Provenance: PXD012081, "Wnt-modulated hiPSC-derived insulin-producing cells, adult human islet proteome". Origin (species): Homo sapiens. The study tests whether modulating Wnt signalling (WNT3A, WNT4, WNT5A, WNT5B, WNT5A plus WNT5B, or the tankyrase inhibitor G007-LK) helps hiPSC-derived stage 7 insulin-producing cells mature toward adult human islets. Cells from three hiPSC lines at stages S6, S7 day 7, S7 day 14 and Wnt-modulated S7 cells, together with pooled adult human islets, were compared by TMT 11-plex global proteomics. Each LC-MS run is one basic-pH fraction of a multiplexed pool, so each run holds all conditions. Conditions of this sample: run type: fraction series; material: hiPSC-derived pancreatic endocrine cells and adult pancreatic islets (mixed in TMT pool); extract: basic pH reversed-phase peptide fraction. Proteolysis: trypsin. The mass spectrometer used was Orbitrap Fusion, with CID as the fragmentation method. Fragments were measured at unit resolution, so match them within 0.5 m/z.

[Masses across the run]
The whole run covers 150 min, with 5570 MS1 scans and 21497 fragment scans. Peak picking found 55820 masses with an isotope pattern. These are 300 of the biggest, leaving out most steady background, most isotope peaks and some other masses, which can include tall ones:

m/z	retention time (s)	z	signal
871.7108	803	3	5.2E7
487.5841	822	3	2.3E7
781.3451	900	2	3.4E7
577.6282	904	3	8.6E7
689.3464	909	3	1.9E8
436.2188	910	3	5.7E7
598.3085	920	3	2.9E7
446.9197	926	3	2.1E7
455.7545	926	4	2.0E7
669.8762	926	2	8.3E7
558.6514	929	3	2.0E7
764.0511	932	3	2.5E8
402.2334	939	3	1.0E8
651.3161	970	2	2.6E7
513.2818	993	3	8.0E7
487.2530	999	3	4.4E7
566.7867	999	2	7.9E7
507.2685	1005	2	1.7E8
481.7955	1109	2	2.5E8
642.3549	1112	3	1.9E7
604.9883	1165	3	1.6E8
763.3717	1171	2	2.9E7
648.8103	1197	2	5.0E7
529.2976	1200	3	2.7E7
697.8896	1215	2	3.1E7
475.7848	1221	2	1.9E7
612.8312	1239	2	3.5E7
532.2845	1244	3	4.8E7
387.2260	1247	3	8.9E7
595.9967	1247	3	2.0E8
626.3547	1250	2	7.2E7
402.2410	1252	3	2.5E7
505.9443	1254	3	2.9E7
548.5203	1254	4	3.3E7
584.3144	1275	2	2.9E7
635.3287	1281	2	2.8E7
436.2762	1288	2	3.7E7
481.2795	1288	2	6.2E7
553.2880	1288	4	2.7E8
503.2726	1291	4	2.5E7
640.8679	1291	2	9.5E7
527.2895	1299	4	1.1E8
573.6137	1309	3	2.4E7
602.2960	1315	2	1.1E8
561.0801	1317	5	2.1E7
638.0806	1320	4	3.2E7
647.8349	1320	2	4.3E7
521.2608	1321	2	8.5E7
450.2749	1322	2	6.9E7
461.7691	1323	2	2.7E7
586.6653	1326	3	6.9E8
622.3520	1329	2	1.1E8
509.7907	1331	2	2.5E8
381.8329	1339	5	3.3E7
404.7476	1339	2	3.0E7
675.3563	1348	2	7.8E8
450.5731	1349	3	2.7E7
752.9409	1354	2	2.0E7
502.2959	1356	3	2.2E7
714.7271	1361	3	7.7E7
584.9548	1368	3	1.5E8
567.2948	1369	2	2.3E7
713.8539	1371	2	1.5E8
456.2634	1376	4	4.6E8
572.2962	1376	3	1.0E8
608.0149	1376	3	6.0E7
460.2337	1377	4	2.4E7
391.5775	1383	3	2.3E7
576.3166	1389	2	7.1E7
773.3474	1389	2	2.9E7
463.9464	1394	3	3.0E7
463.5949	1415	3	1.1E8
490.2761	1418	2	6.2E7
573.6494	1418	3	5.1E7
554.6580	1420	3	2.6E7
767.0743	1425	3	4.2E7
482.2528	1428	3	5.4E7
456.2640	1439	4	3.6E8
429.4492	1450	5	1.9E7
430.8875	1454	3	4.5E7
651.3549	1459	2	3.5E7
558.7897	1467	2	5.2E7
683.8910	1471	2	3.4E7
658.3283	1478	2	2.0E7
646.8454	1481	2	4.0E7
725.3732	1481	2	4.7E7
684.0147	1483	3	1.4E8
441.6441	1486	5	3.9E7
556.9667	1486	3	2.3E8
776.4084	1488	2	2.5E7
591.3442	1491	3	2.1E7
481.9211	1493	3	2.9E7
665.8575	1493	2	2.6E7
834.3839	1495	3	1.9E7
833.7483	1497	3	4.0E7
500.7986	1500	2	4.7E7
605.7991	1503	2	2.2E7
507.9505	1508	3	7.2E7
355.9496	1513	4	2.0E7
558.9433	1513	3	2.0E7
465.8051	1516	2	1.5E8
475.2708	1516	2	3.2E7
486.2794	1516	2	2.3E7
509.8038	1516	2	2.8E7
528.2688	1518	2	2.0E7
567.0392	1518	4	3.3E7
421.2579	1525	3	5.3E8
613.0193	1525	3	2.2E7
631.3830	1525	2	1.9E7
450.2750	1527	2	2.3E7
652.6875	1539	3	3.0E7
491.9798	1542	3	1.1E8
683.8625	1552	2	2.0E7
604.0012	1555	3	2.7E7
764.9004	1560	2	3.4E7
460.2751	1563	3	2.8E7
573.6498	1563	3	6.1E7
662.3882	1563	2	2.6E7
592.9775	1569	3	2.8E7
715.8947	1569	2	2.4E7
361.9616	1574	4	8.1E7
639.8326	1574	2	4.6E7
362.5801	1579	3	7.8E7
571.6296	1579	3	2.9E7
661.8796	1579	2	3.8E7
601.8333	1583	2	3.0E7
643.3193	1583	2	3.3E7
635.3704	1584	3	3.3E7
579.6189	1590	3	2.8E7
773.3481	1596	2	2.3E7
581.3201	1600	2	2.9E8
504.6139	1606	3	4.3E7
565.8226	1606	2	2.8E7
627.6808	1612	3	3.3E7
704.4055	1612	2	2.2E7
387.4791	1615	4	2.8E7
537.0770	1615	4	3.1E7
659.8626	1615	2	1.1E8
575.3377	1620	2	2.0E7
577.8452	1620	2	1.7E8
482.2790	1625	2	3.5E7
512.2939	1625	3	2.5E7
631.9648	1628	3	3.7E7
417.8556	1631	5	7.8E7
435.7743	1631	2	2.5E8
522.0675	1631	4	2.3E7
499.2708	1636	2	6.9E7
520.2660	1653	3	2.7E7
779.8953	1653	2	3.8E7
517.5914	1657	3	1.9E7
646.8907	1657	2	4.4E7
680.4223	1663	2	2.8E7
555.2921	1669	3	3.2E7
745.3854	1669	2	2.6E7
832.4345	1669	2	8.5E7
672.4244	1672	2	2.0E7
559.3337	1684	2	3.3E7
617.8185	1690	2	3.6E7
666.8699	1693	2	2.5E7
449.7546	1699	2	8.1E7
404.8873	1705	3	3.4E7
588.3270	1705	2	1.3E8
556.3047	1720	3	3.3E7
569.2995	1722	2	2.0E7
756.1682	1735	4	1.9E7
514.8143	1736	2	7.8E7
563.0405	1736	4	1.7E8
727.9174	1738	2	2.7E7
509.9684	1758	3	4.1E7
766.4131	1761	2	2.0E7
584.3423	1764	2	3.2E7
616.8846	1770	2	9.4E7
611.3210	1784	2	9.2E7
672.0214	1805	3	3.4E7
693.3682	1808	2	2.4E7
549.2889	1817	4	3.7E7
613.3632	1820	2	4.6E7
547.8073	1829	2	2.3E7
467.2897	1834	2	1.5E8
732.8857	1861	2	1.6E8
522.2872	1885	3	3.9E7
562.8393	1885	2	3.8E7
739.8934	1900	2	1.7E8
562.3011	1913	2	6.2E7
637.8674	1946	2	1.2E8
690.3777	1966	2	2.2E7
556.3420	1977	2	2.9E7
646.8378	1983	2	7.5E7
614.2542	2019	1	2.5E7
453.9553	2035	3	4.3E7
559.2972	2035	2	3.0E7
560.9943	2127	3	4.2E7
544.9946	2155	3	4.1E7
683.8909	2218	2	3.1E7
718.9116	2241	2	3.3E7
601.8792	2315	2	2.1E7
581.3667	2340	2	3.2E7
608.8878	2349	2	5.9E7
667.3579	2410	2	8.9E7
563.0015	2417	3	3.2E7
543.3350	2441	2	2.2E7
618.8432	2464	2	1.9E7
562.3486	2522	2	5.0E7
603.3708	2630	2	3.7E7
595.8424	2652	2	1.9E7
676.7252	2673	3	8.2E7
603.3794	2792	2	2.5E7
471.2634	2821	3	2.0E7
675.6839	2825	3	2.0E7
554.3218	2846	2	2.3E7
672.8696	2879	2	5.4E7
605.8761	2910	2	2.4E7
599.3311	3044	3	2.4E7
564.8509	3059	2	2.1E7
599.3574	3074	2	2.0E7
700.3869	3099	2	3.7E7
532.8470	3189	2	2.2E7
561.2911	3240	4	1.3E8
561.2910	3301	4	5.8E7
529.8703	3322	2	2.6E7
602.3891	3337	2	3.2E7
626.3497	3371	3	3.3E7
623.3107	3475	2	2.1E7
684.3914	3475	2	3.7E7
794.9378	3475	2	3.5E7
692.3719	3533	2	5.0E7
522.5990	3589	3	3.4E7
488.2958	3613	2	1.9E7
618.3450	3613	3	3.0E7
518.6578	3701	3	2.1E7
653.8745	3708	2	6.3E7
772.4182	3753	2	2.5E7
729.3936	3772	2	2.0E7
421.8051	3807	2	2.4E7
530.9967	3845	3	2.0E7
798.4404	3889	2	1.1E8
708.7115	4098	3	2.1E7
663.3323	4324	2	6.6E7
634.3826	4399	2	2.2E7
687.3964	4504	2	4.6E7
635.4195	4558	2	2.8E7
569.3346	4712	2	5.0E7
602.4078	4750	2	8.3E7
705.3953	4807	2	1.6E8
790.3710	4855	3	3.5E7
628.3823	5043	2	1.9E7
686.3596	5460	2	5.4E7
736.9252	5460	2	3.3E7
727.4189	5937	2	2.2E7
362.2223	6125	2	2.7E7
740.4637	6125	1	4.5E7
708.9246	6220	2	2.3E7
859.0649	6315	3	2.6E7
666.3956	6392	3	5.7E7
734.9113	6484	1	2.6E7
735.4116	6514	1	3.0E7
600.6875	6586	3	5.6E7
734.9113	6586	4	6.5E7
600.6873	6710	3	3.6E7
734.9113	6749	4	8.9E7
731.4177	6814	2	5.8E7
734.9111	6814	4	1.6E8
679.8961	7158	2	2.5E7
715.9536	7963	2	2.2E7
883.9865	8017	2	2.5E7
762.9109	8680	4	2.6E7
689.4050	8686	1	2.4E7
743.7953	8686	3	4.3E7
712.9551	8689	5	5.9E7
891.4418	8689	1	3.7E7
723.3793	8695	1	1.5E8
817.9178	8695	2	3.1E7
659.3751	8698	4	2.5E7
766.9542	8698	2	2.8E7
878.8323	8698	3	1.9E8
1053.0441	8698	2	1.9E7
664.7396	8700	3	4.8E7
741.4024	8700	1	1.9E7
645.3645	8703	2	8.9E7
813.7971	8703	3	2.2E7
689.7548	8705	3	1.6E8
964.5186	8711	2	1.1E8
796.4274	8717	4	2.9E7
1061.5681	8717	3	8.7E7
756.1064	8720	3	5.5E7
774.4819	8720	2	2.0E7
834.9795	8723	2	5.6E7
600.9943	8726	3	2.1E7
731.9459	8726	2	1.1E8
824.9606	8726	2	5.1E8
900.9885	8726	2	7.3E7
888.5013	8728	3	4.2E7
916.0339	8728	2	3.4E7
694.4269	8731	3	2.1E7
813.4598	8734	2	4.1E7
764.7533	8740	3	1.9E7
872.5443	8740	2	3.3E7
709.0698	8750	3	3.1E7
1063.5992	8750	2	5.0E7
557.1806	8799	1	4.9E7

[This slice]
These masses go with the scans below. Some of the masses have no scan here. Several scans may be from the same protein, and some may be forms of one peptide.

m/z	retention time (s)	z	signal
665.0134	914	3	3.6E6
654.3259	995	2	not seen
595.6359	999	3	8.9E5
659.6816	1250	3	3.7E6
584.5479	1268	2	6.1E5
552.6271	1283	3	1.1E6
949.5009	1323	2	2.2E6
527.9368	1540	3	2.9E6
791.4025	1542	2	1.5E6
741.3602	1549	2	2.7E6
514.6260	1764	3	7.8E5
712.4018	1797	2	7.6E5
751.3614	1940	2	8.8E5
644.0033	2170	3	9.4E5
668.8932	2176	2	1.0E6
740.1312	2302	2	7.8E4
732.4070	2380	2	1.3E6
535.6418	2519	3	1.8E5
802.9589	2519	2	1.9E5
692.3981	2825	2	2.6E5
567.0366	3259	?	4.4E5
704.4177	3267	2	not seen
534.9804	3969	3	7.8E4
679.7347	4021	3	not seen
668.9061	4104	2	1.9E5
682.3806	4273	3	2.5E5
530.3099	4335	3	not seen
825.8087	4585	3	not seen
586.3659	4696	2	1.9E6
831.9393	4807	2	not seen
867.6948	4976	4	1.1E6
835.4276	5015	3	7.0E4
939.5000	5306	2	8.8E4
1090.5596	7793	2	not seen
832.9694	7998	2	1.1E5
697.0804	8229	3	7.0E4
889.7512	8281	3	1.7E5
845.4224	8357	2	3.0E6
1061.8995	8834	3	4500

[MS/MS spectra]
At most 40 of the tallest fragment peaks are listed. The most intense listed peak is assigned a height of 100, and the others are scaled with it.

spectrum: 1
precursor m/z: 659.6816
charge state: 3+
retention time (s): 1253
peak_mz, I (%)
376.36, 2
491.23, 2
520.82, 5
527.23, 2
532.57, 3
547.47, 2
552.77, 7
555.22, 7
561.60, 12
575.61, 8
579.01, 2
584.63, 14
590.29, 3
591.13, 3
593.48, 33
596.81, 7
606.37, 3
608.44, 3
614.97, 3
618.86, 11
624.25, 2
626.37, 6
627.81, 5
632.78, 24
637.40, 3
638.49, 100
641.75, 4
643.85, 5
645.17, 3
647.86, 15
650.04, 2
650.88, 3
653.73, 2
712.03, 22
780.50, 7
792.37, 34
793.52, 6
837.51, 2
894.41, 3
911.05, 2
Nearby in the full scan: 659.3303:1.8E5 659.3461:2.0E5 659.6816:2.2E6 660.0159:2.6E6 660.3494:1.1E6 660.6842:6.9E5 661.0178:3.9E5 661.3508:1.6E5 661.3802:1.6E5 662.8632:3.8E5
Best candidate: (+42.01)-M(+15.99)NNHVSSK(+229.16)PSTMK(+229.16)
How sure: 0.99
Could also be: n/a
Protein: Fatty acid CoA ligase Acsl3 (ACSL3, O95573)
Identified fragments: {"y1": 376.36, "b4": 555.22, "b8^2": 593.48, "y3": 608.44, "y7^2": 618.86, "b9-H2O^2": 632.78, "y9^2": 712.03, "y10^2": 780.50, "y5": 792.37, "y5 isotope": 793.52, "y11^2": 837.51}

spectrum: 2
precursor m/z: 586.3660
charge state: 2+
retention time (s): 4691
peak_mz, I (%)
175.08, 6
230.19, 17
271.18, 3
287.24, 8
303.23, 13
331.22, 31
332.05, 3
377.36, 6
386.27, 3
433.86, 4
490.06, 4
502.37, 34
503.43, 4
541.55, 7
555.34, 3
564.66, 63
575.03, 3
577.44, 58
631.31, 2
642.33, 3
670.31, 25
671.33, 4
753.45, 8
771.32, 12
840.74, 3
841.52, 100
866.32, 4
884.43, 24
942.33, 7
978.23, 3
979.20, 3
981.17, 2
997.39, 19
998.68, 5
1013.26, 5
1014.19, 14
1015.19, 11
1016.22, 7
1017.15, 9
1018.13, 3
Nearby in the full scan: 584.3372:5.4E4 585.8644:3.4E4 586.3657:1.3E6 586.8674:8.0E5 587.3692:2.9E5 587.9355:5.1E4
Best candidate: (+229.16)-TPIETLIR
How sure: 0.99
Could also be: n/a
Protein: COUP transcription factor 2 (NR2F2, P24468) (or a close relative)
Identified fragments: {"y1": 175.08, "y2-NH3": 271.18, "a1": 303.23, "b1": 331.22, "y4": 502.37, "y4 isotope": 503.43, "b3": 541.55, "p-H2O^2": 577.44, "y5": 631.31, "a4": 642.33, "b4": 670.31, "b4 isotope": 671.33, "b5-H2O": 753.45, "b5": 771.32, "y7": 841.52, "b6": 884.43, "b7": 997.39}

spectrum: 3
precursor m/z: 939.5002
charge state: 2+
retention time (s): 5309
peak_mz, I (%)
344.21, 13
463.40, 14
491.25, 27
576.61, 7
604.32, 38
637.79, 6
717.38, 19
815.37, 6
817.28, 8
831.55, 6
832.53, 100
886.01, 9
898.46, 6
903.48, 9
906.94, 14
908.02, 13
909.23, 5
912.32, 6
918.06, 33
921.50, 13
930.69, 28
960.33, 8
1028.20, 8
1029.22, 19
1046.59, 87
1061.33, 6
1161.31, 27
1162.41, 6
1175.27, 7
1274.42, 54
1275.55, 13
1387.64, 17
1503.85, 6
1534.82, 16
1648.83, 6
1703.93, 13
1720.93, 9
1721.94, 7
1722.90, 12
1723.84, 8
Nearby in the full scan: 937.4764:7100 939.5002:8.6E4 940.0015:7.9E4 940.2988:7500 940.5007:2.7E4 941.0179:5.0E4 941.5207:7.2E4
Best candidate: (+229.16)-NFILDQTNVSAAAQ(+0.98)R
How sure: 0.50
Could also be: (+229.16)-NFILDQTN(+0.98)VSAAAQR, probability 0.40
Protein: Heterogeneous nuclear ribonucleoprotein U (HNRNPU, Q00839)
Identified fragments (first sequence): {"b1": 344.21, "a2": 463.40, "b2": 491.25, "y6 or b3": 604.32, "y12^2": 637.79, "b4": 717.38, "b5-NH3": 815.37, "y8": 817.28, "b5": 832.53, "y9": 918.06, "p-H2O^2": 930.69, "b6": 960.33, "y10": 1046.59, "b7": 1061.33, "y11": 1161.31, "y11 isotope": 1162.41, "y12": 1274.42, "y12 isotope": 1275.55, "y13": 1387.64, "b12": 1503.85, "y14": 1534.82, "b14": 1703.93}

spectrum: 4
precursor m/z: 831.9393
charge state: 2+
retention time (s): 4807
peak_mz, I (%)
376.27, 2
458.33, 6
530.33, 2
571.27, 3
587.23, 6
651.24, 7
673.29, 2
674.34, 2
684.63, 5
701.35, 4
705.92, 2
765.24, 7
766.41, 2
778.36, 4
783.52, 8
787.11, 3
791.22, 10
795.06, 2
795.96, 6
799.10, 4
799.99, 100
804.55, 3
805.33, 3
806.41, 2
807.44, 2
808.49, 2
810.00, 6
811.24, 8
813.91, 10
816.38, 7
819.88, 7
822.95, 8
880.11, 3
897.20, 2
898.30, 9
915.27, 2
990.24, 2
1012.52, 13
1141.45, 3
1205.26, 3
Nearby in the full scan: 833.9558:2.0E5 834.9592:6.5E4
Best candidate: (+229.16)-IDILVNN(+0.98)GGM(+15.99)SQR
How sure: 0.80
Could also be: (+229.16)-IDILVN(+0.98)NGGM(+15.99)SQR, probability 0.20
Protein: Dehydrogenase/reductase SDR family member 7 (DHRS7, Q9Y394)
Identified fragments (first sequence): {"b2": 458.33, "b3": 571.27, "y6": 651.24, "b4": 684.63, "b5": 783.52, "p-H2O^2": 822.95, "b7": 1012.52}

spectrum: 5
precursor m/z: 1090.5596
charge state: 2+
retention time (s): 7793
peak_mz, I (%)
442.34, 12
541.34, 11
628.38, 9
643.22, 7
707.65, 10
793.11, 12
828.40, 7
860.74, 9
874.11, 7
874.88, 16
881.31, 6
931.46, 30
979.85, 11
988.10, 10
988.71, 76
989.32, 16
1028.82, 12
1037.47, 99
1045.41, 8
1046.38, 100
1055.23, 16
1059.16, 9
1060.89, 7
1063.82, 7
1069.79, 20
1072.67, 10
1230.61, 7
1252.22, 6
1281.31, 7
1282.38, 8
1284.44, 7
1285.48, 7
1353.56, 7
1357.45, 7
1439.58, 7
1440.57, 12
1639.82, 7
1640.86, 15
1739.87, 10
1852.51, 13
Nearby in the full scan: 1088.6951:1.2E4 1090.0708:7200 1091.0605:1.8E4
Best candidate: (+229.16)-VLVSLSAGGRDEGNYLDDA
How sure: 0.99
Could also be: n/a
Protein: Annexin A4 (ANXA4, P09525)
Identified fragments: {"b2": 442.34, "b3": 541.34, "b4": 628.38, "b12^2": 707.65, "b14^2": 793.11, "b6": 828.40, "b15^2": 874.88, "b7-H2O": 881.31, "b16^2": 931.46, "b17^2": 988.71, "b18^2": 1046.38, "y12": 1281.31, "y14": 1439.58, "y16": 1639.82}

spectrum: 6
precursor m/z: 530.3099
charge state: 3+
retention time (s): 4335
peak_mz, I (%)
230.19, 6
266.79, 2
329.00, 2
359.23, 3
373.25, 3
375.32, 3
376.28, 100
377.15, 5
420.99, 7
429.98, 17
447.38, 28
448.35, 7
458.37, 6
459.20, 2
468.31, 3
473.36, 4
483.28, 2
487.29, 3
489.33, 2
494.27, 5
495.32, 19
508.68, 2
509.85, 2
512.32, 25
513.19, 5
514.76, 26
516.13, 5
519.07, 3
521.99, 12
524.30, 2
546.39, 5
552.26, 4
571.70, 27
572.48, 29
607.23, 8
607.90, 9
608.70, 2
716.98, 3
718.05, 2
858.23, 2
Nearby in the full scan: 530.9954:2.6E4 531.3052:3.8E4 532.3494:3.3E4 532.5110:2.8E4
Best candidate: (+229.16)-GMPETLGQVAK(+229.16)
How sure: 0.99
Could also be: n/a
Protein: TELO2-interacting protein 2 (TTI2, Q6NXR4)
Identified fragments: {"y1-NH3": 359.23, "b5^2": 373.25, "y1": 376.28, "y1 isotope": 377.15, "b6^2": 429.98, "y2": 447.38, "y2 isotope": 448.35, "b7^2": 458.37, "y7^2": 473.36, "a3": 487.29, "y3": 546.39, "b9^2": 571.70}

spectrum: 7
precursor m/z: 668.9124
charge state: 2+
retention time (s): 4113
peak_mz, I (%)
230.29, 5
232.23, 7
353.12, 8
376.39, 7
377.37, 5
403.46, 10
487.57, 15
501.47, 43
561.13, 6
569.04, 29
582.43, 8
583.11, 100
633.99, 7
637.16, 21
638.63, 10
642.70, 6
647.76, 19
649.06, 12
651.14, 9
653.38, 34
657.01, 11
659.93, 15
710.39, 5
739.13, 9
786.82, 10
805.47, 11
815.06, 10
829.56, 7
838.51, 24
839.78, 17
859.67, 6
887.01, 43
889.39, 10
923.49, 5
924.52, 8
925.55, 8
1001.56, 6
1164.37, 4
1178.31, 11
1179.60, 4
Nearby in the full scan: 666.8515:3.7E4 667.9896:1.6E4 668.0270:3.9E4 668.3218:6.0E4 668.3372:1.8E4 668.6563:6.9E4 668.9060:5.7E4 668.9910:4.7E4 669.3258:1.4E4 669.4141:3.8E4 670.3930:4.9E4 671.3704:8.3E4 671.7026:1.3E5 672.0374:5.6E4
Best candidate: (+229.16)-M(+15.99)ALPFRK(+229.16)
How sure: 0.80
Could also be: n/a
Protein: Tropomodulin-3 (TMOD3, Q9NYL9), if the peptide is right
Identified fragments: {"y1": 376.39, "b3": 561.13, "p-H2O^2": 659.93, "b5": 805.47, "y5": 889.39}

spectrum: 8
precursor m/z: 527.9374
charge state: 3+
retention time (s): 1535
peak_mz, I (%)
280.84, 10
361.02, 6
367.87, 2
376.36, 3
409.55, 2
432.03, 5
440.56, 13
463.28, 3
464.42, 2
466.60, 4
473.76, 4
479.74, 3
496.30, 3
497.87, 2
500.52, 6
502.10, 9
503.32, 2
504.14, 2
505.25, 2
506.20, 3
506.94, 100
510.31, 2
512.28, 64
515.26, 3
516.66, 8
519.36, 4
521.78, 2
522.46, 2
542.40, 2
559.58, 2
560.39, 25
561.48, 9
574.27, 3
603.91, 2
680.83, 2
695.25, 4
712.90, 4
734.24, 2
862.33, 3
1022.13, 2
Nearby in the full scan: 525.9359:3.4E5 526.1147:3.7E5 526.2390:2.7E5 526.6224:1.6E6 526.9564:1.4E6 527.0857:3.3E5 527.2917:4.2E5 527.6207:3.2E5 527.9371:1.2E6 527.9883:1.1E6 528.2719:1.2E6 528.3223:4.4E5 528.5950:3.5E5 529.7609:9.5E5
Best candidate: (+229.16)-C(+57.02)IAC(+57.02)QC(+57.02)PSK(+229.16)
How sure: 0.99
Could also be: n/a
Protein: E3 SUMO-protein ligase RanBP2 (RANBP2, P49792)
Identified fragments: {"y3^2": 280.84, "b4^2": 367.87, "y1": 376.36, "y2": 463.28, "y3-H2O": 542.40, "y3 or b7^2": 560.39, "b3": 574.27, "b4": 734.24, "b5": 862.33}

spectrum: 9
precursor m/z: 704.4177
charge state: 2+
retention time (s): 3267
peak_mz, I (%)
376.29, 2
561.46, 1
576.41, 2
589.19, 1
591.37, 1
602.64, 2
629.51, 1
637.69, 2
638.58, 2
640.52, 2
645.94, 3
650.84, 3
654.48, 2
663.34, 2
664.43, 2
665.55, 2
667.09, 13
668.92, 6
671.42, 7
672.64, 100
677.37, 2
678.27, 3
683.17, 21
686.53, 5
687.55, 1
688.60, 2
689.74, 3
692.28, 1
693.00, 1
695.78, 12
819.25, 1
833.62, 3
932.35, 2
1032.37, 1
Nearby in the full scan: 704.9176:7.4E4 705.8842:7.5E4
Best candidate: (+229.16)-M(+15.99)VLNESLK(+229.16)
How sure: 0.90
Could also be: n/a
Protein: Ribosomal RNA processing protein 1 homolog A (RRP1, P56182)
Identified fragments: {"b4-NH3": 686.53}

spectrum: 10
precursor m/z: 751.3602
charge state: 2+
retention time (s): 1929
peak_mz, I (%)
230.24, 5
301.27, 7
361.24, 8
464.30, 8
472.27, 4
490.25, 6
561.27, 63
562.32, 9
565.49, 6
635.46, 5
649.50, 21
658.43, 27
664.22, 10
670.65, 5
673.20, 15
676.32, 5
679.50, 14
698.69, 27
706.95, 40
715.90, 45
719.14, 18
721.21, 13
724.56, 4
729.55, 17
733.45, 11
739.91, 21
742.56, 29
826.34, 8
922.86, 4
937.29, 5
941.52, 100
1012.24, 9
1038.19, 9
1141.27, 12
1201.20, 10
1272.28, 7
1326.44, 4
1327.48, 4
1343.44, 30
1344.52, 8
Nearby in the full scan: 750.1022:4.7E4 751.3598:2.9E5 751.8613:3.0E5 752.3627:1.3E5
Best candidate: (+229.16)-AYTNFDAERDA
How sure: 0.99
Could also be: n/a
Protein: Annexin A2 (ANXA2, P07355) (or a close relative)
Identified fragments: {"b1": 301.27, "y3": 361.24, "b2": 464.30, "y4-H2O": 472.27, "y4": 490.25, "y5": 561.27, "y5 isotope": 562.32, "b9^2": 649.50, "y6": 676.32, "b4": 679.50, "b10^2": 706.95, "p-H2O^2": 742.56, "b5": 826.34, "y8": 937.29, "b6": 941.52, "b7": 1012.24, "y9": 1038.19, "b8": 1141.27, "y10": 1201.20}

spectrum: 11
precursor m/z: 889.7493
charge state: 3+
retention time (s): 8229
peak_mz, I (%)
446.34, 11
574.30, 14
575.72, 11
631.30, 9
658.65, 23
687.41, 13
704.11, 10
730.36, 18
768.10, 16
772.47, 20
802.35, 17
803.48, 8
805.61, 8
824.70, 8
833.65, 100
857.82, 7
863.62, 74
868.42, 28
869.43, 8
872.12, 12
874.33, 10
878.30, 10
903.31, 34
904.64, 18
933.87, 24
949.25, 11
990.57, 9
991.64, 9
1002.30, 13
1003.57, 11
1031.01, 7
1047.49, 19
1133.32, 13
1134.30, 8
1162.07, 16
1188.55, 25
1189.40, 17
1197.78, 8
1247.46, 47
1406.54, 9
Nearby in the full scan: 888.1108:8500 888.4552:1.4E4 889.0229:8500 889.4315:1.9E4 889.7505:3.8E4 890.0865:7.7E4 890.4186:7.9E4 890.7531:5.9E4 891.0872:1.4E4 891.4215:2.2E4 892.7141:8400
Best candidate: (+229.16)-DNGDVC(+57.02)QDC(+57.02)IQMVTDIQTAVR
How sure: 0.99
Could also be: n/a
Protein: Prosaposin (PSAP, P07602)
Identified fragments: {"y4": 446.34, "y5": 574.30, "b4 or y11^2": 631.30, "y6": 687.41, "b10^2": 704.11, "b5": 730.36, "y13^2 or b11^2": 768.10, "y7": 802.35, "y7 isotope": 803.48, "b12^2": 833.65, "y8": 903.31, "b14^2": 933.87, "y9": 1002.30, "b16^2": 1047.49, "b8 or y10": 1133.32, "y20^2 or b18^2": 1162.07, "b19-H2O^2": 1188.55, "b19^2": 1197.78, "b20^2": 1247.46, "b10": 1406.54}

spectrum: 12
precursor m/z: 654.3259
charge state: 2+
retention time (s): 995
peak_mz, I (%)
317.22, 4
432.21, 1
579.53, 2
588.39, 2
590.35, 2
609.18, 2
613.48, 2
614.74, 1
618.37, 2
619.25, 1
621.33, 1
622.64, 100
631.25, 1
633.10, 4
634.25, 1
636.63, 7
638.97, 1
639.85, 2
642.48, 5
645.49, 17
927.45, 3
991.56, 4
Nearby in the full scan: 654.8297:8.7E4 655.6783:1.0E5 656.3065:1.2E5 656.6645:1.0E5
Best candidate: (+229.16)-LQM(+15.99)EEDAAR
How sure: 0.90
Could also be: n/a
Protein: Envoplakin (EVPL, Q92817)
Identified fragments: {"y3": 317.22, "b3": 618.37, "p-H2O^2": 645.49, "b6": 991.56}

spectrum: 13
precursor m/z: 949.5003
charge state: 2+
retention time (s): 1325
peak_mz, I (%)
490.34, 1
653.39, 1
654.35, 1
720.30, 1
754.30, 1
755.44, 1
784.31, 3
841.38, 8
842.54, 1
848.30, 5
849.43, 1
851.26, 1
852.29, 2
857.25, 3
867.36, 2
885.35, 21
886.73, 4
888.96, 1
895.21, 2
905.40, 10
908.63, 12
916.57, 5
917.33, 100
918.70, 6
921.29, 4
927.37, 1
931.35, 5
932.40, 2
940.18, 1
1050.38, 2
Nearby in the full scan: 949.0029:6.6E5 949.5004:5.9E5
Best candidate: (+229.16)-ETLSFNEQETNK(+229.16)
How sure: 0.85
Could also be: n/a
Protein: Intraflagellar transport protein 140 homolog (IFT140, Q96RY7)
Identified fragments: {"y5": 848.30, "y5 isotope": 849.43, "b6": 921.29}

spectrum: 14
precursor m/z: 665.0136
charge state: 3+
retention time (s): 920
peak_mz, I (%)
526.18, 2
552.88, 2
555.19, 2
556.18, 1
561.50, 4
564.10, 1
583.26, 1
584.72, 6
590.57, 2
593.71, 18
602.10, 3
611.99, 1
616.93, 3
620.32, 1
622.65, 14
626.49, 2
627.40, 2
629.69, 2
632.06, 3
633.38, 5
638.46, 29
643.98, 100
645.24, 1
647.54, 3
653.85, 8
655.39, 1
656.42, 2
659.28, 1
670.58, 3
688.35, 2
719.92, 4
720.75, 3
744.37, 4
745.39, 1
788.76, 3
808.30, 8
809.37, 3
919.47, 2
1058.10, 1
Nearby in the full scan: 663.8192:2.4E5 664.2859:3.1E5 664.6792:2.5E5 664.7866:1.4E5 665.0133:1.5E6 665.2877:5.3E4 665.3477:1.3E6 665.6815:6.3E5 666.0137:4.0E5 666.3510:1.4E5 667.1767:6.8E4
Compared with scan 1, the neutral mass is about 16.00 Da heavier. The peaks in common include scan 1's b4 and b8^2. Moved by the same mass, divided by the ion's charge: that scan's y5 to 808.30, y9^2 to 719.92.
Best candidate: (+42.01)-M(+15.99)NNHVSSK(+229.16)PSTM(+15.99)K(+229.16)
How sure: 0.99
Could also be: n/a
Protein: Fatty acid CoA ligase Acsl3 (ACSL3, O95573)
Identified fragments: {"b4": 555.19, "b4 isotope": 556.18, "b8^2": 593.71, "y9^2": 719.92, "y5": 808.30}

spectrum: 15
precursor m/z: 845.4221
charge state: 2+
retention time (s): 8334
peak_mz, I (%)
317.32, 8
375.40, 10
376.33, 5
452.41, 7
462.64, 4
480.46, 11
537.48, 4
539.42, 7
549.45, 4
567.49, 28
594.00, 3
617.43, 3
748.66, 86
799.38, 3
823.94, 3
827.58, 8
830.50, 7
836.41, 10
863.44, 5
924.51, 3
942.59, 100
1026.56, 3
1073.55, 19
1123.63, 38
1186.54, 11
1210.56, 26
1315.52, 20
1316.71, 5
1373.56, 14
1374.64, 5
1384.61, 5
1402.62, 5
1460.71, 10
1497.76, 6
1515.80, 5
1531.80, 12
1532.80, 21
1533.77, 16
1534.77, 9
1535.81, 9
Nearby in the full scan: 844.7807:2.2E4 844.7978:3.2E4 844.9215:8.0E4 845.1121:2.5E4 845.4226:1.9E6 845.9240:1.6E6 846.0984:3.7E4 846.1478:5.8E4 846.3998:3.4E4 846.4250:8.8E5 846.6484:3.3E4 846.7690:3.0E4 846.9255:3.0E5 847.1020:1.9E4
Best candidate: (+229.16)-SYSPYDMLESIR
How sure: 0.99
Could also be: n/a
Protein: Annexin A2 (ANXA2, P07355) (or a close relative)
Identified fragments: {"b1": 317.32, "y3": 375.40, "a2": 452.41, "b2": 480.46, "a3": 539.42, "b3-H2O": 549.45, "b3": 567.49, "y5": 617.43, "y6": 748.66, "a5": 799.38, "b5": 827.58, "p-H2O^2": 836.41, "y7": 863.44, "b6-H2O": 924.51, "b6": 942.59, "y8": 1026.56, "b7": 1073.55, "y9": 1123.63, "b8": 1186.54, "y10": 1210.56, "b9": 1315.52, "b9 isotope": 1316.71, "y11": 1373.56, "y11 isotope": 1374.64, "b10-H2O": 1384.61, "b10": 1402.62, "b11-H2O": 1497.76, "b11": 1515.80}

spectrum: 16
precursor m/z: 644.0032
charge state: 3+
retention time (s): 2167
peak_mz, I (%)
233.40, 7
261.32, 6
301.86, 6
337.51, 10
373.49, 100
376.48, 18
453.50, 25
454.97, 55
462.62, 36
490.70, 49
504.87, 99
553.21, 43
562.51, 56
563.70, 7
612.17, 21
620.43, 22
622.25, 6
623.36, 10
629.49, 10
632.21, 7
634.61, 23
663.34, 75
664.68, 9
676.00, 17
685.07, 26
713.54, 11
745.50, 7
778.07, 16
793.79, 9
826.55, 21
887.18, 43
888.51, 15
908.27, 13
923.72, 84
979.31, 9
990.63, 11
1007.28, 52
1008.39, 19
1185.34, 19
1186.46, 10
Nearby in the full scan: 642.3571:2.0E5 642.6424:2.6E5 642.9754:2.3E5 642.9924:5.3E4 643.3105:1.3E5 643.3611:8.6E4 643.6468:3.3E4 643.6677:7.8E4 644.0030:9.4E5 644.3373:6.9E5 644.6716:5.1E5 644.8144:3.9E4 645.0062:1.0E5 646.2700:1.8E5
Best candidate: (+229.16)-DREDYVPYTGEK(+229.16)
How sure: 0.99
Could also be: n/a
Protein: Tropomodulin-3 (TMOD3, Q9NYL9)
Identified fragments: {"b4^2": 373.49, "b5^2": 454.97, "y6^2": 462.62, "b7^2": 553.21, "y3": 562.51, "y3 isotope": 563.70, "b3-H2O": 612.17, "b8^2": 634.61, "y4": 663.34, "b9-H2O^2": 676.00, "b9^2": 685.07, "b10^2": 713.54, "b4": 745.50, "b11^2": 778.07, "y11^2": 793.79, "y5": 826.55, "b5": 908.27, "y6": 923.72, "b6": 1007.28, "b6 isotope": 1008.39, "y8": 1185.34, "y8 isotope": 1186.46}

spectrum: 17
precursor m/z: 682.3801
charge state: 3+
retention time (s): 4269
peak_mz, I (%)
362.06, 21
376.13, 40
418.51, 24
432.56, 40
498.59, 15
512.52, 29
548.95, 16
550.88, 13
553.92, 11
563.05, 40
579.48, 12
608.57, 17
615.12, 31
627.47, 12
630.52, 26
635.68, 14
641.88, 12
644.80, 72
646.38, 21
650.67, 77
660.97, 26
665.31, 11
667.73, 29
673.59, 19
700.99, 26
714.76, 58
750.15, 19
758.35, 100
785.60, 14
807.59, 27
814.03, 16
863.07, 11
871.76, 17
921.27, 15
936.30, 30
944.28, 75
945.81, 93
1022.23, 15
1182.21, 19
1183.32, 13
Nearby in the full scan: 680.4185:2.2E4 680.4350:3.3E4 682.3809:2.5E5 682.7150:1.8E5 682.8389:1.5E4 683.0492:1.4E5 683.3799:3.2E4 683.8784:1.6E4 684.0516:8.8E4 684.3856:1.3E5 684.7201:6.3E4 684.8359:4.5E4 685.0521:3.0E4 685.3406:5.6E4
Best candidate: (+229.16)-K(+229.16)YIC(+57.02)TYINVQER
How sure: 0.99
Could also be: n/a
Protein: E3 SUMO-protein ligase RanBP2 (RANBP2, P49792) (or a close relative)
Identified fragments: {"b2^2": 376.13, "b3^2": 432.56, "b4^2": 512.52, "b5^2": 563.05, "b6^2": 644.80, "b7^2": 700.99, "b2": 750.15, "y6": 758.35, "b9^2": 807.59, "b10^2": 871.76, "y7": 921.27, "b11^2": 936.30, "y8": 1022.23, "y9": 1182.21, "y9 isotope": 1183.32}

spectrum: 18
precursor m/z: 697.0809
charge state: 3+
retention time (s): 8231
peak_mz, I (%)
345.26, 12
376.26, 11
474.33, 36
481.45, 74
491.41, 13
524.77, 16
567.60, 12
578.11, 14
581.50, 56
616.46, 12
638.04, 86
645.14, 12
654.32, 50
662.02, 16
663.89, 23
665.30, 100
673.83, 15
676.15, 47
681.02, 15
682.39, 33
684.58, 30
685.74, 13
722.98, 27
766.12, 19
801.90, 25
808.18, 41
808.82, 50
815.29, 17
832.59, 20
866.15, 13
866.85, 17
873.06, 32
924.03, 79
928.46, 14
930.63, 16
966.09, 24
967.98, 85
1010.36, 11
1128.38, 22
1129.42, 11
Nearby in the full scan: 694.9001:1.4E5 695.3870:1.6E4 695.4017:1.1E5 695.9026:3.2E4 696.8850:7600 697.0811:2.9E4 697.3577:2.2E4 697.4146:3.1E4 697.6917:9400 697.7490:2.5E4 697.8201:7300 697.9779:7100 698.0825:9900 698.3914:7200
Best candidate: (+229.16)-SATK(+229.16)DSLIIIDELGR
How sure: 0.90
Could also be: n/a
Protein: DNA mismatch repair protein Msh2 (MSH2, P43246)
Identified fragments: {"y3": 345.26, "y4": 474.33, "b5^2": 481.45, "b6^2": 524.77, "b7^2": 581.50, "b8^2": 638.04, "b11^2": 808.82, "y7": 815.29, "b12^2": 873.06, "y8": 928.46, "y10": 1128.38, "y10 isotope": 1129.42}

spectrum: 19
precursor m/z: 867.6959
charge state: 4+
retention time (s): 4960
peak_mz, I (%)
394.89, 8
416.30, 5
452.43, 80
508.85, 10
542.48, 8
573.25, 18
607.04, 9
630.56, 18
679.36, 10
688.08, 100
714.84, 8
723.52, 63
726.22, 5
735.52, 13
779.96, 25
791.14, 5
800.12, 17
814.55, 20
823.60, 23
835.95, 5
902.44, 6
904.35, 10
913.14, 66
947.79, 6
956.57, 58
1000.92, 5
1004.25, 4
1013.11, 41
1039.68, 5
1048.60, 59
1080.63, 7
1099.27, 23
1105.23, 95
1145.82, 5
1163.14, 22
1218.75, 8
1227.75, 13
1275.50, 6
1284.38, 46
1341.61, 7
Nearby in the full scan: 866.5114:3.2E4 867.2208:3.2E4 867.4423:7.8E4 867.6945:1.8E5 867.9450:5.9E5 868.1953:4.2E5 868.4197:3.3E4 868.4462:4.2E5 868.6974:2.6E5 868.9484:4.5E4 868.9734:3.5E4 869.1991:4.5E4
Best candidate: (+229.16)-K(+229.16)AEDIENDALSPEEQEEC(+57.02)K(+229.16)NYLR
How sure: 0.50
Could also be: (+229.16)-QRNGTLTVTSTLPVGTRDWIEGETYQC(+57.02)R, probability 0.05
Protein: E3 SUMO-protein ligase RanBP2 (RANBP2, P49792), if the peptide is right
Identified fragments (first sequence): {"b6^2": 573.25, "a2": 630.56, "b4": 902.44, "y16^2": 1105.23, "y20^2": 1341.61}

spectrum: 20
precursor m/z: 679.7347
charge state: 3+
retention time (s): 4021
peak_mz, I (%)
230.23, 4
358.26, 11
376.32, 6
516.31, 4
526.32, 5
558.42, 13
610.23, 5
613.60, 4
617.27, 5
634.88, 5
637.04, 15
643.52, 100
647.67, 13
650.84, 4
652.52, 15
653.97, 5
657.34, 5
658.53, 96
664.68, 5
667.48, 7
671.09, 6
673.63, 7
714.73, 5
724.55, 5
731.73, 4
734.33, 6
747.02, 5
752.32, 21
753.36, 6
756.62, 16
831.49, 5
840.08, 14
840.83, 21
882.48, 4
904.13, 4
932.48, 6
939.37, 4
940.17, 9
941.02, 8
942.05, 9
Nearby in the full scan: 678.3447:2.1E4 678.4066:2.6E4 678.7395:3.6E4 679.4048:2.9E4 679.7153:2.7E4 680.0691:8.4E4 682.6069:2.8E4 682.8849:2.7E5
Best candidate: (+229.16)-QPAPEPPK(+229.16)PYSLVR
How sure: 0.99
Could also be: n/a
Protein: Serine/arginine repetitive matrix protein 2 (SRRM2, Q9UQ35)
Identified fragments: {"b1": 358.26, "b3": 526.32, "y5": 637.04, "y9^2": 643.52, "b8^2": 652.52, "b5": 752.32, "b5 isotope": 753.36, "y11^2": 756.62, "y13^2": 840.83, "b12^2": 882.48}

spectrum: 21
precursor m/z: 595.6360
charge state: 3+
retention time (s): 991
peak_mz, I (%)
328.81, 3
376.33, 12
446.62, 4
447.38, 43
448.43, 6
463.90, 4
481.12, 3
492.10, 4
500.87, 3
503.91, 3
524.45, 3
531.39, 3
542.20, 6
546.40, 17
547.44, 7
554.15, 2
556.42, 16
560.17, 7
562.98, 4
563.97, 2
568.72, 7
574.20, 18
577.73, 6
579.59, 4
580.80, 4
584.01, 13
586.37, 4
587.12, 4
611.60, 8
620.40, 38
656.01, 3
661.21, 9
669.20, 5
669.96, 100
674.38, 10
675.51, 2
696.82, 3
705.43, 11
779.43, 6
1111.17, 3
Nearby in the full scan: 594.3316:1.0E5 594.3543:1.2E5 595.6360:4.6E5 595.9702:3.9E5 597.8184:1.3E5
Best candidate: (+229.16)-EGDTM(+15.99)M(+15.99)GQQVAK(+229.16)
How sure: 0.99
Could also be: n/a
Protein: Prostaglandin reductase 1 (PTGR1, Q14914)
Identified fragments: {"y1": 376.33, "y2": 447.38, "y2 isotope": 448.43, "b6^2": 463.90, "y7^2": 503.91, "b3": 531.39, "y3": 546.40, "b8^2": 556.42, "b9-H2O^2": 611.60, "b9^2": 620.40, "b10-H2O^2 or b10-NH3^2": 661.21, "b10^2": 669.96, "y4": 674.38, "y4 isotope": 675.51, "b5": 779.43}

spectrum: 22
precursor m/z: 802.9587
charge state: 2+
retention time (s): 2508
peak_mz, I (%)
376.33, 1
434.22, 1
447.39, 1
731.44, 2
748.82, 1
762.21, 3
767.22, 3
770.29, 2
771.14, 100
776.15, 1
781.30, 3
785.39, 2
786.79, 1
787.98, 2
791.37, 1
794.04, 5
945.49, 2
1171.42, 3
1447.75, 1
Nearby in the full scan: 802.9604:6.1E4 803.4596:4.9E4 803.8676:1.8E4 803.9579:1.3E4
Best candidate: (+229.16)-GM(+15.99)PETLGQVAK(+229.16)
How sure: 0.90
Could also be: n/a
Protein: TELO2-interacting protein 2 (TTI2, Q6NXR4)
Identified fragments: {"y1": 376.33, "b2": 434.22, "y2": 447.39, "y5": 731.44, "p-H2O^2": 794.04}

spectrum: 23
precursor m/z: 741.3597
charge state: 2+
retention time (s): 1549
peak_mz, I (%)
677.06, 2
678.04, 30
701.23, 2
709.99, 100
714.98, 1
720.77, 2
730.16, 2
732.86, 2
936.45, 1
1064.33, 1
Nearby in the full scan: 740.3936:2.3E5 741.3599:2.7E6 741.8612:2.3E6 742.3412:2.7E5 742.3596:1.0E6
Best candidate: (+229.16)-VGLM(+15.99)C(+57.02)EGAPM(+15.99)R
How sure: 0.60
Could also be: n/a
Protein: Aminomethyltransferase, mitochondrial (AMT, P48728), if the peptide is right
Identified fragments: nothing assigned

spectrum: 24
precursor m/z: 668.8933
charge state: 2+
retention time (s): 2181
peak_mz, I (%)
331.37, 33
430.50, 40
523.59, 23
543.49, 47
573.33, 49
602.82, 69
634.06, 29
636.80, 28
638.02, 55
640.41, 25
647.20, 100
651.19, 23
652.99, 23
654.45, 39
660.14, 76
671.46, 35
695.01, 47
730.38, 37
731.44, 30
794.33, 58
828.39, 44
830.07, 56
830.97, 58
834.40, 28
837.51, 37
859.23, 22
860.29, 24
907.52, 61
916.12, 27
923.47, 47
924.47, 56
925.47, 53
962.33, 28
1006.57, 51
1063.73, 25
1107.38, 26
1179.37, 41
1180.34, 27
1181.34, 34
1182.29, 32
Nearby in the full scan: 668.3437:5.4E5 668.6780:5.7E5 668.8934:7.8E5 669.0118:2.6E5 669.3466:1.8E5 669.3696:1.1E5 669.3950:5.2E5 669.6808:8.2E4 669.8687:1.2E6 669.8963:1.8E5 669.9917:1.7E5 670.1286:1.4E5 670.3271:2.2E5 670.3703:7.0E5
Best candidate: (+229.16)-TVIQYQTVR
How sure: 0.99
Could also be: n/a
Protein: CTD nuclear envelope phosphatase 1 (CTDNEP1, O95476)
Identified fragments: {"b1": 331.37, "b2": 430.50, "b3": 543.49, "p-H2O^2": 660.14, "b4": 671.46, "y6": 794.33, "b5": 834.40, "y7": 907.52, "y8": 1006.57, "b7": 1063.73}

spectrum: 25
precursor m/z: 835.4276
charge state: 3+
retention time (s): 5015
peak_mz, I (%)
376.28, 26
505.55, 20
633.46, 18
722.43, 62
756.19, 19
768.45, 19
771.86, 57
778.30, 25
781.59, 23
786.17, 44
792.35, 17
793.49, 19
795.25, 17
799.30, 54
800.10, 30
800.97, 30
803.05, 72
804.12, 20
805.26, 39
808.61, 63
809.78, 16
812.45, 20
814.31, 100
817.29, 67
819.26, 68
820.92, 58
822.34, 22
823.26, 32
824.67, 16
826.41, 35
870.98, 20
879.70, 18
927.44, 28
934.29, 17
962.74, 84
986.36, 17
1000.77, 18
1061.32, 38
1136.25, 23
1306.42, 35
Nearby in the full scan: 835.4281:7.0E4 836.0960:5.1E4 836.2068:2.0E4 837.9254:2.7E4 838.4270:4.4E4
Best candidate: (+229.16)-TSDAC(+57.02)GLSDVAHVESLQEK(+229.16)
How sure: 0.99
Could also be: n/a
Protein: COUP transcription factor 2 (NR2F2, P24468)
Identified fragments: {"y1": 376.28, "b12^2": 722.43, "b13^2": 771.86, "y12^2": 786.17, "y14^2 or b15-H2O^2": 870.98, "b15^2": 879.70, "b16-H2O^2": 927.44, "b7": 934.29, "y16^2": 986.36, "b17^2": 1000.77, "y7": 1061.32, "b9": 1136.25, "b11": 1306.42}

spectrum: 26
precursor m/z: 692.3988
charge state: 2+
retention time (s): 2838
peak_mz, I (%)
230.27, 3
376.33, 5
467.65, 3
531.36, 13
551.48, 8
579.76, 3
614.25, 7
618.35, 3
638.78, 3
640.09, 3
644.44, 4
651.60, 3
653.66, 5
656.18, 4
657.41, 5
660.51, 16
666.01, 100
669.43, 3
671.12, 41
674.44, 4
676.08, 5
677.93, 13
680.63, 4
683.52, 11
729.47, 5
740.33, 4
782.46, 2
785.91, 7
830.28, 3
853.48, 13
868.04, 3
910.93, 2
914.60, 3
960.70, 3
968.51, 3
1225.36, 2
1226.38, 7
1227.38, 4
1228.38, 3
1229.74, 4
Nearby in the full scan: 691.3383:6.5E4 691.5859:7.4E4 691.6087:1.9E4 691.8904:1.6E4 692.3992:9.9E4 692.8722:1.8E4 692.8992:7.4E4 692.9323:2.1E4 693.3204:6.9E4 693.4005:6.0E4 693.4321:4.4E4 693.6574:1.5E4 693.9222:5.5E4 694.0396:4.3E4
Best candidate: (+229.16)-SVDLSYNK(+229.16)
How sure: 0.90
Could also be: n/a
Protein: Leucine-rich repeat transmembrane neuronal protein 1 (LRRTM1, Q86UE6)
Identified fragments: {"y1": 376.33, "b3": 531.36, "b4": 644.44, "y3": 653.66, "p-H2O^2": 683.52, "y4": 740.33, "y5": 853.48, "y6": 968.51}

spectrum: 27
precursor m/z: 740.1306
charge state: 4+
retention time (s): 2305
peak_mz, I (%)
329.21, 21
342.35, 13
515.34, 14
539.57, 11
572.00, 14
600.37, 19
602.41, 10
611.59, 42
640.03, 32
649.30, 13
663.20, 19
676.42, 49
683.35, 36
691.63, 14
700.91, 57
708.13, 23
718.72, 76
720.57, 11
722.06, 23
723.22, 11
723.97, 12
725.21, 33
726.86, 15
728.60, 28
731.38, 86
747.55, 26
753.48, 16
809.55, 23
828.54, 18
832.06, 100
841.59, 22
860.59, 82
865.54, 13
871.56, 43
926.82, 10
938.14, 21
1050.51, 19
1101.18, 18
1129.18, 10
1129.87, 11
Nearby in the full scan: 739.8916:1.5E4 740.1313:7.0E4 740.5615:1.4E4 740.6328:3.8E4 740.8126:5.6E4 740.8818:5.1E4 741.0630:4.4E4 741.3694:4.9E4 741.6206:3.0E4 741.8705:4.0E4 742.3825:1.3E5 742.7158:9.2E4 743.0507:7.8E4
Best candidate: no confident match

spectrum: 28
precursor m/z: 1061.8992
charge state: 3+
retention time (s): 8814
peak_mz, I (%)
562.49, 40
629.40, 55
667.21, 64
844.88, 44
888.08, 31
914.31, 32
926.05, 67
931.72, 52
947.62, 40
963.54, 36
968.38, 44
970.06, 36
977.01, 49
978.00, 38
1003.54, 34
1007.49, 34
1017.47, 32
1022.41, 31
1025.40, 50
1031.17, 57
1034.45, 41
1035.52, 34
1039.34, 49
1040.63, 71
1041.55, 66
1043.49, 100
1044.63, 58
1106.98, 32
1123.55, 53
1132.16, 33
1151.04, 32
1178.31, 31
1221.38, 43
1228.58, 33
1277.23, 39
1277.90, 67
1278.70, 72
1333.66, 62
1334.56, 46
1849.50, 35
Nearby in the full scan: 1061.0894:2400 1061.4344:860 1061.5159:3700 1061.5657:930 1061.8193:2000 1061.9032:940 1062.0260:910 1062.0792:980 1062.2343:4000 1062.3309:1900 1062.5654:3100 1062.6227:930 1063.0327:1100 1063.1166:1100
Best candidate: (+229.16)-EK(+229.16)PYFPIPEEYTFIQNVPLEDR at M+1
How sure: 0.45
Could also be: n/a
Protein: Heterogeneous nuclear ribonucleoprotein U (HNRNPU, Q00839), if the peptide is right
Identified fragments: {"b5^2": 562.49, "y5": 629.40, "b10^2": 844.88, "b12^2": 977.01, "b14^2": 1106.98, "b5": 1123.55, "b16^2": 1228.58, "b17^2": 1277.90, "b7": 1333.66, "b7 isotope": 1334.56}

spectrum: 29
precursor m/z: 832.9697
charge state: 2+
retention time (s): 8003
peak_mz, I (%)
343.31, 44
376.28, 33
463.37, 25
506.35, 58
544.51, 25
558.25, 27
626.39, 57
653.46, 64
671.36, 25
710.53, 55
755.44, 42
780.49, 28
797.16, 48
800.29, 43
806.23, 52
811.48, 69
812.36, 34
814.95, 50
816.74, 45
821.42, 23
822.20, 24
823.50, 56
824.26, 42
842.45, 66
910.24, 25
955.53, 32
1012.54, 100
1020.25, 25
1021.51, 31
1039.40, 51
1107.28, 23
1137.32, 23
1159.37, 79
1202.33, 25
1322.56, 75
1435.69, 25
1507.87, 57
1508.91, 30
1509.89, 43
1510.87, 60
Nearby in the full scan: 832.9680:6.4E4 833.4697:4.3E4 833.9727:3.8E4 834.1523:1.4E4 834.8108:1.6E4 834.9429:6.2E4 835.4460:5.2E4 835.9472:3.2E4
Best candidate: (+229.16)-LYFGLSEYSK(+229.16)
How sure: 0.99
Could also be: n/a
Protein: GREB1-like protein (GREB1L, Q9C091)
Identified fragments: {"b1": 343.31, "y1": 376.28, "y2": 463.37, "b2": 506.35, "y3": 626.39, "b3": 653.46, "b4": 710.53, "y4": 755.44, "b5": 823.50, "y5": 842.45, "y6": 955.53, "y7": 1012.54, "y9": 1322.56}

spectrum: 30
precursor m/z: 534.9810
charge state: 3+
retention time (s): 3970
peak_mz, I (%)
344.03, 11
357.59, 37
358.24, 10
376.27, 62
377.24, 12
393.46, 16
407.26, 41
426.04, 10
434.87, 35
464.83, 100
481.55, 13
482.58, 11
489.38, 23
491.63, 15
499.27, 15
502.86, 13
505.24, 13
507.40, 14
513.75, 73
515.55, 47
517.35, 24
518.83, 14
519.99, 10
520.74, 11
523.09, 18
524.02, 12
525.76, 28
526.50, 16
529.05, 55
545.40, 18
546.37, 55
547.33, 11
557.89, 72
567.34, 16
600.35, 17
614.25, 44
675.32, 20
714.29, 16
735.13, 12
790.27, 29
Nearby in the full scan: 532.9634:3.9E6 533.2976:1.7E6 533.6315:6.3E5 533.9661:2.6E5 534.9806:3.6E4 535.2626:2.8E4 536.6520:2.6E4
Best candidate: (+229.16)-SHLFVDEGLK(+229.16)
How sure: 0.99
Could also be: n/a
Protein: Intraflagellar transport protein 140 homolog (IFT140, Q96RY7)
Identified fragments: {"y1": 376.27, "y1 isotope": 377.24, "b5^2": 407.26, "b6^2": 464.83, "y2": 489.38, "y7^2": 518.83, "y3": 546.37, "y3 isotope": 547.33, "b8^2": 557.89, "b3": 567.34, "b9^2": 614.25, "y4": 675.32}

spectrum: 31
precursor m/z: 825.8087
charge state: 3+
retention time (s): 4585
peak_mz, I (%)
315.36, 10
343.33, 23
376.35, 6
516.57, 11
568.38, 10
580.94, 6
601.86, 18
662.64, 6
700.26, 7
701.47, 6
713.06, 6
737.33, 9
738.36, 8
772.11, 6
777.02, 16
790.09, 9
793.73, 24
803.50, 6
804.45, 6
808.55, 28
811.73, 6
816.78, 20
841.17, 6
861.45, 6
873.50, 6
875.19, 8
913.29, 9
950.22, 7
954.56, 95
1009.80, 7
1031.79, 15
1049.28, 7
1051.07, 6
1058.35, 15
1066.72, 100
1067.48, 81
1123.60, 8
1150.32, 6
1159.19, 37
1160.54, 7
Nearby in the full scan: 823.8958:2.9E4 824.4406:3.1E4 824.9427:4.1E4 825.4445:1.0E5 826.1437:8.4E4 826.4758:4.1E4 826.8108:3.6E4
Best candidate: (+229.16)-IPQPEEGATYEGIQK(+229.16)K(+229.16)
How sure: 0.80
Could also be: (+229.16)-LPQPEEGATYEGIQK(+229.16)K(+229.16), probability 0.20
Protein: Mitochondrial 10-formyltetrahydrofolate dehydrogenase (ALDH1L2, Q3SY69) (or a close relative)
Identified fragments (first sequence): {"a1": 315.36, "b1": 343.33, "y1": 376.35, "y5^2": 516.57, "b3": 568.38, "y6^2": 580.94, "y7^2": 662.64, "y8^2": 713.06, "y10^2": 777.02, "y3": 861.45, "y13^2": 954.56, "y5": 1031.79, "y15-H2O^2": 1058.35, "y15^2": 1066.72}

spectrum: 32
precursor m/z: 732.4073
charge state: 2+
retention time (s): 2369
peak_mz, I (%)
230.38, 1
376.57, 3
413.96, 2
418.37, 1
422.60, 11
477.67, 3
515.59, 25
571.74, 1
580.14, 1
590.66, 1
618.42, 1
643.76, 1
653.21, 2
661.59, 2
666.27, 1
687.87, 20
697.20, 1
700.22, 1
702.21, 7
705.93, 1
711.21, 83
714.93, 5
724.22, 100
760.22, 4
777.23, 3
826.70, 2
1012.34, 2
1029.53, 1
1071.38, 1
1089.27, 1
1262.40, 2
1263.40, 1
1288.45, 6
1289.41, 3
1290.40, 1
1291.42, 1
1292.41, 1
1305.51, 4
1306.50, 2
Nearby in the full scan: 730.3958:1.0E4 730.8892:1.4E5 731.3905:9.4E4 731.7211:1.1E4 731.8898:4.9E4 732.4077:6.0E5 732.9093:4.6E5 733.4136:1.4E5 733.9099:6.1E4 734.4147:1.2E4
Best candidate: not identified

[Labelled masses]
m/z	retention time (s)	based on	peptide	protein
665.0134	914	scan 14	(+42.01)-M(+15.99)NNHVSSK(+229.16)PSTM(+15.99)K(+229.16)	ACSL3
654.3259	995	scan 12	(+229.16)-LQM(+15.99)EEDAAR	EVPL
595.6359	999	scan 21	(+229.16)-EGDTM(+15.99)M(+15.99)GQQVAK(+229.16)	PTGR1
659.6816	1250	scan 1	(+42.01)-M(+15.99)NNHVSSK(+229.16)PSTMK(+229.16)	ACSL3
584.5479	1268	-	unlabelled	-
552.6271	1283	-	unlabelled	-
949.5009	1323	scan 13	(+229.16)-ETLSFNEQETNK(+229.16)	IFT140
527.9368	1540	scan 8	(+229.16)-C(+57.02)IAC(+57.02)QC(+57.02)PSK(+229.16)	RANBP2
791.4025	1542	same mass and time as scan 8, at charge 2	(+229.16)-C(+57.02)IAC(+57.02)QC(+57.02)PSK(+229.16)	RANBP2
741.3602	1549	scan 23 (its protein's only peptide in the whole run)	(+229.16)-VGLM(+15.99)C(+57.02)EGAPM(+15.99)R (uncertain)	AMT, if the peptide is right (rests on one peptide)
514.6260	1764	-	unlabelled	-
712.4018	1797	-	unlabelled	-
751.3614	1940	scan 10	(+229.16)-AYTNFDAERDA	ANXA2 (or a close relative)
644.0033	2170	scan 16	(+229.16)-DREDYVPYTGEK(+229.16)	TMOD3
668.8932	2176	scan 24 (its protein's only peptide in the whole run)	(+229.16)-TVIQYQTVR	CTDNEP1 (rests on one peptide)
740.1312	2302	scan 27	unlabelled	-
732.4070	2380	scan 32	unlabelled	-
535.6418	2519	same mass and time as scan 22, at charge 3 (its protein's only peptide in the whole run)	(+229.16)-GM(+15.99)PETLGQVAK(+229.16)	TTI2 (rests on one peptide)
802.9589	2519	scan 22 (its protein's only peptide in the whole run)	(+229.16)-GM(+15.99)PETLGQVAK(+229.16)	TTI2 (rests on one peptide)
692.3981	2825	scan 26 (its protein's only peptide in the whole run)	(+229.16)-SVDLSYNK(+229.16)	LRRTM1 (rests on one peptide)
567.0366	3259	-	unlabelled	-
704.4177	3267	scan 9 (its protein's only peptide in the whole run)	(+229.16)-M(+15.99)VLNESLK(+229.16)	RRP1 (rests on one peptide)
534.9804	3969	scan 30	(+229.16)-SHLFVDEGLK(+229.16)	IFT140
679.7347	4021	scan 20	(+229.16)-QPAPEPPK(+229.16)PYSLVR	SRRM2
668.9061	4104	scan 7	(+229.16)-M(+15.99)ALPFRK(+229.16) (uncertain)	TMOD3, if the peptide is right
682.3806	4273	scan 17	(+229.16)-K(+229.16)YIC(+57.02)TYINVQER	RANBP2 (or a close relative)
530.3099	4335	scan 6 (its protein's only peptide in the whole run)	(+229.16)-GMPETLGQVAK(+229.16)	TTI2 (rests on one peptide)
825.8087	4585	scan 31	(+229.16)-IPQPEEGATYEGIQK(+229.16)K(+229.16) (I or L uncertain)	ALDH1L2 (or a close relative)
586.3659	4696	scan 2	(+229.16)-TPIETLIR	NR2F2 (or a close relative)
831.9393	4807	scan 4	(+229.16)-IDILVNN(+0.98)GGM(+15.99)SQR (site uncertain)	DHRS7
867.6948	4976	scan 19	(+229.16)-K(+229.16)AEDIENDALSPEEQEEC(+57.02)K(+229.16)NYLR (uncertain)	RANBP2, if the peptide is right
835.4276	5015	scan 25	(+229.16)-TSDAC(+57.02)GLSDVAHVESLQEK(+229.16)	NR2F2
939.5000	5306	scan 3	(+229.16)-NFILDQTNVSAAAQ(+0.98)R (site uncertain)	HNRNPU
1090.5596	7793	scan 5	(+229.16)-VLVSLSAGGRDEGNYLDDA	ANXA4
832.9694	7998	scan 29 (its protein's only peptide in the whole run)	(+229.16)-LYFGLSEYSK(+229.16)	GREB1L (rests on one peptide)
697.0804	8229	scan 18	(+229.16)-SATK(+229.16)DSLIIIDELGR	MSH2
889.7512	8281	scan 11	(+229.16)-DNGDVC(+57.02)QDC(+57.02)IQMVTDIQTAVR	PSAP
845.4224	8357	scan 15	(+229.16)-SYSPYDMLESIR	ANXA2 (or a close relative)
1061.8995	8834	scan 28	(+229.16)-EK(+229.16)PYFPIPEEYTFIQNVPLEDR at M+1 (only a guess)	HNRNPU, if the peptide is right

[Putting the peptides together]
- Scans 2 and 25: 2 peptides of COUP transcription factor 2 (NR2F2, P24468). These scans cover residues 322-340 and 390-397 of its 414 residues. 1 of the peptides could also come from a close relative.
- Scans 8 and 17: 2 peptides of E3 SUMO-protein ligase RanBP2 (RANBP2, P49792). These scans cover residues 47-58 and 1744-1752 of its 3224 residues. 1 of the peptides could also come from a close relative. Scan 19 may belong here too.
- Scans 10 and 15: 2 peptides of Annexin A2 (ANXA2, P07355). These scans cover residues 29-39 and 234-245 of its 339 residues. Each could also come from a close relative.
- Scans 13 and 30: 2 peptides of Intraflagellar transport protein 140 homolog (IFT140, Q96RY7). These scans cover residues 623-644 of its 1462 residues.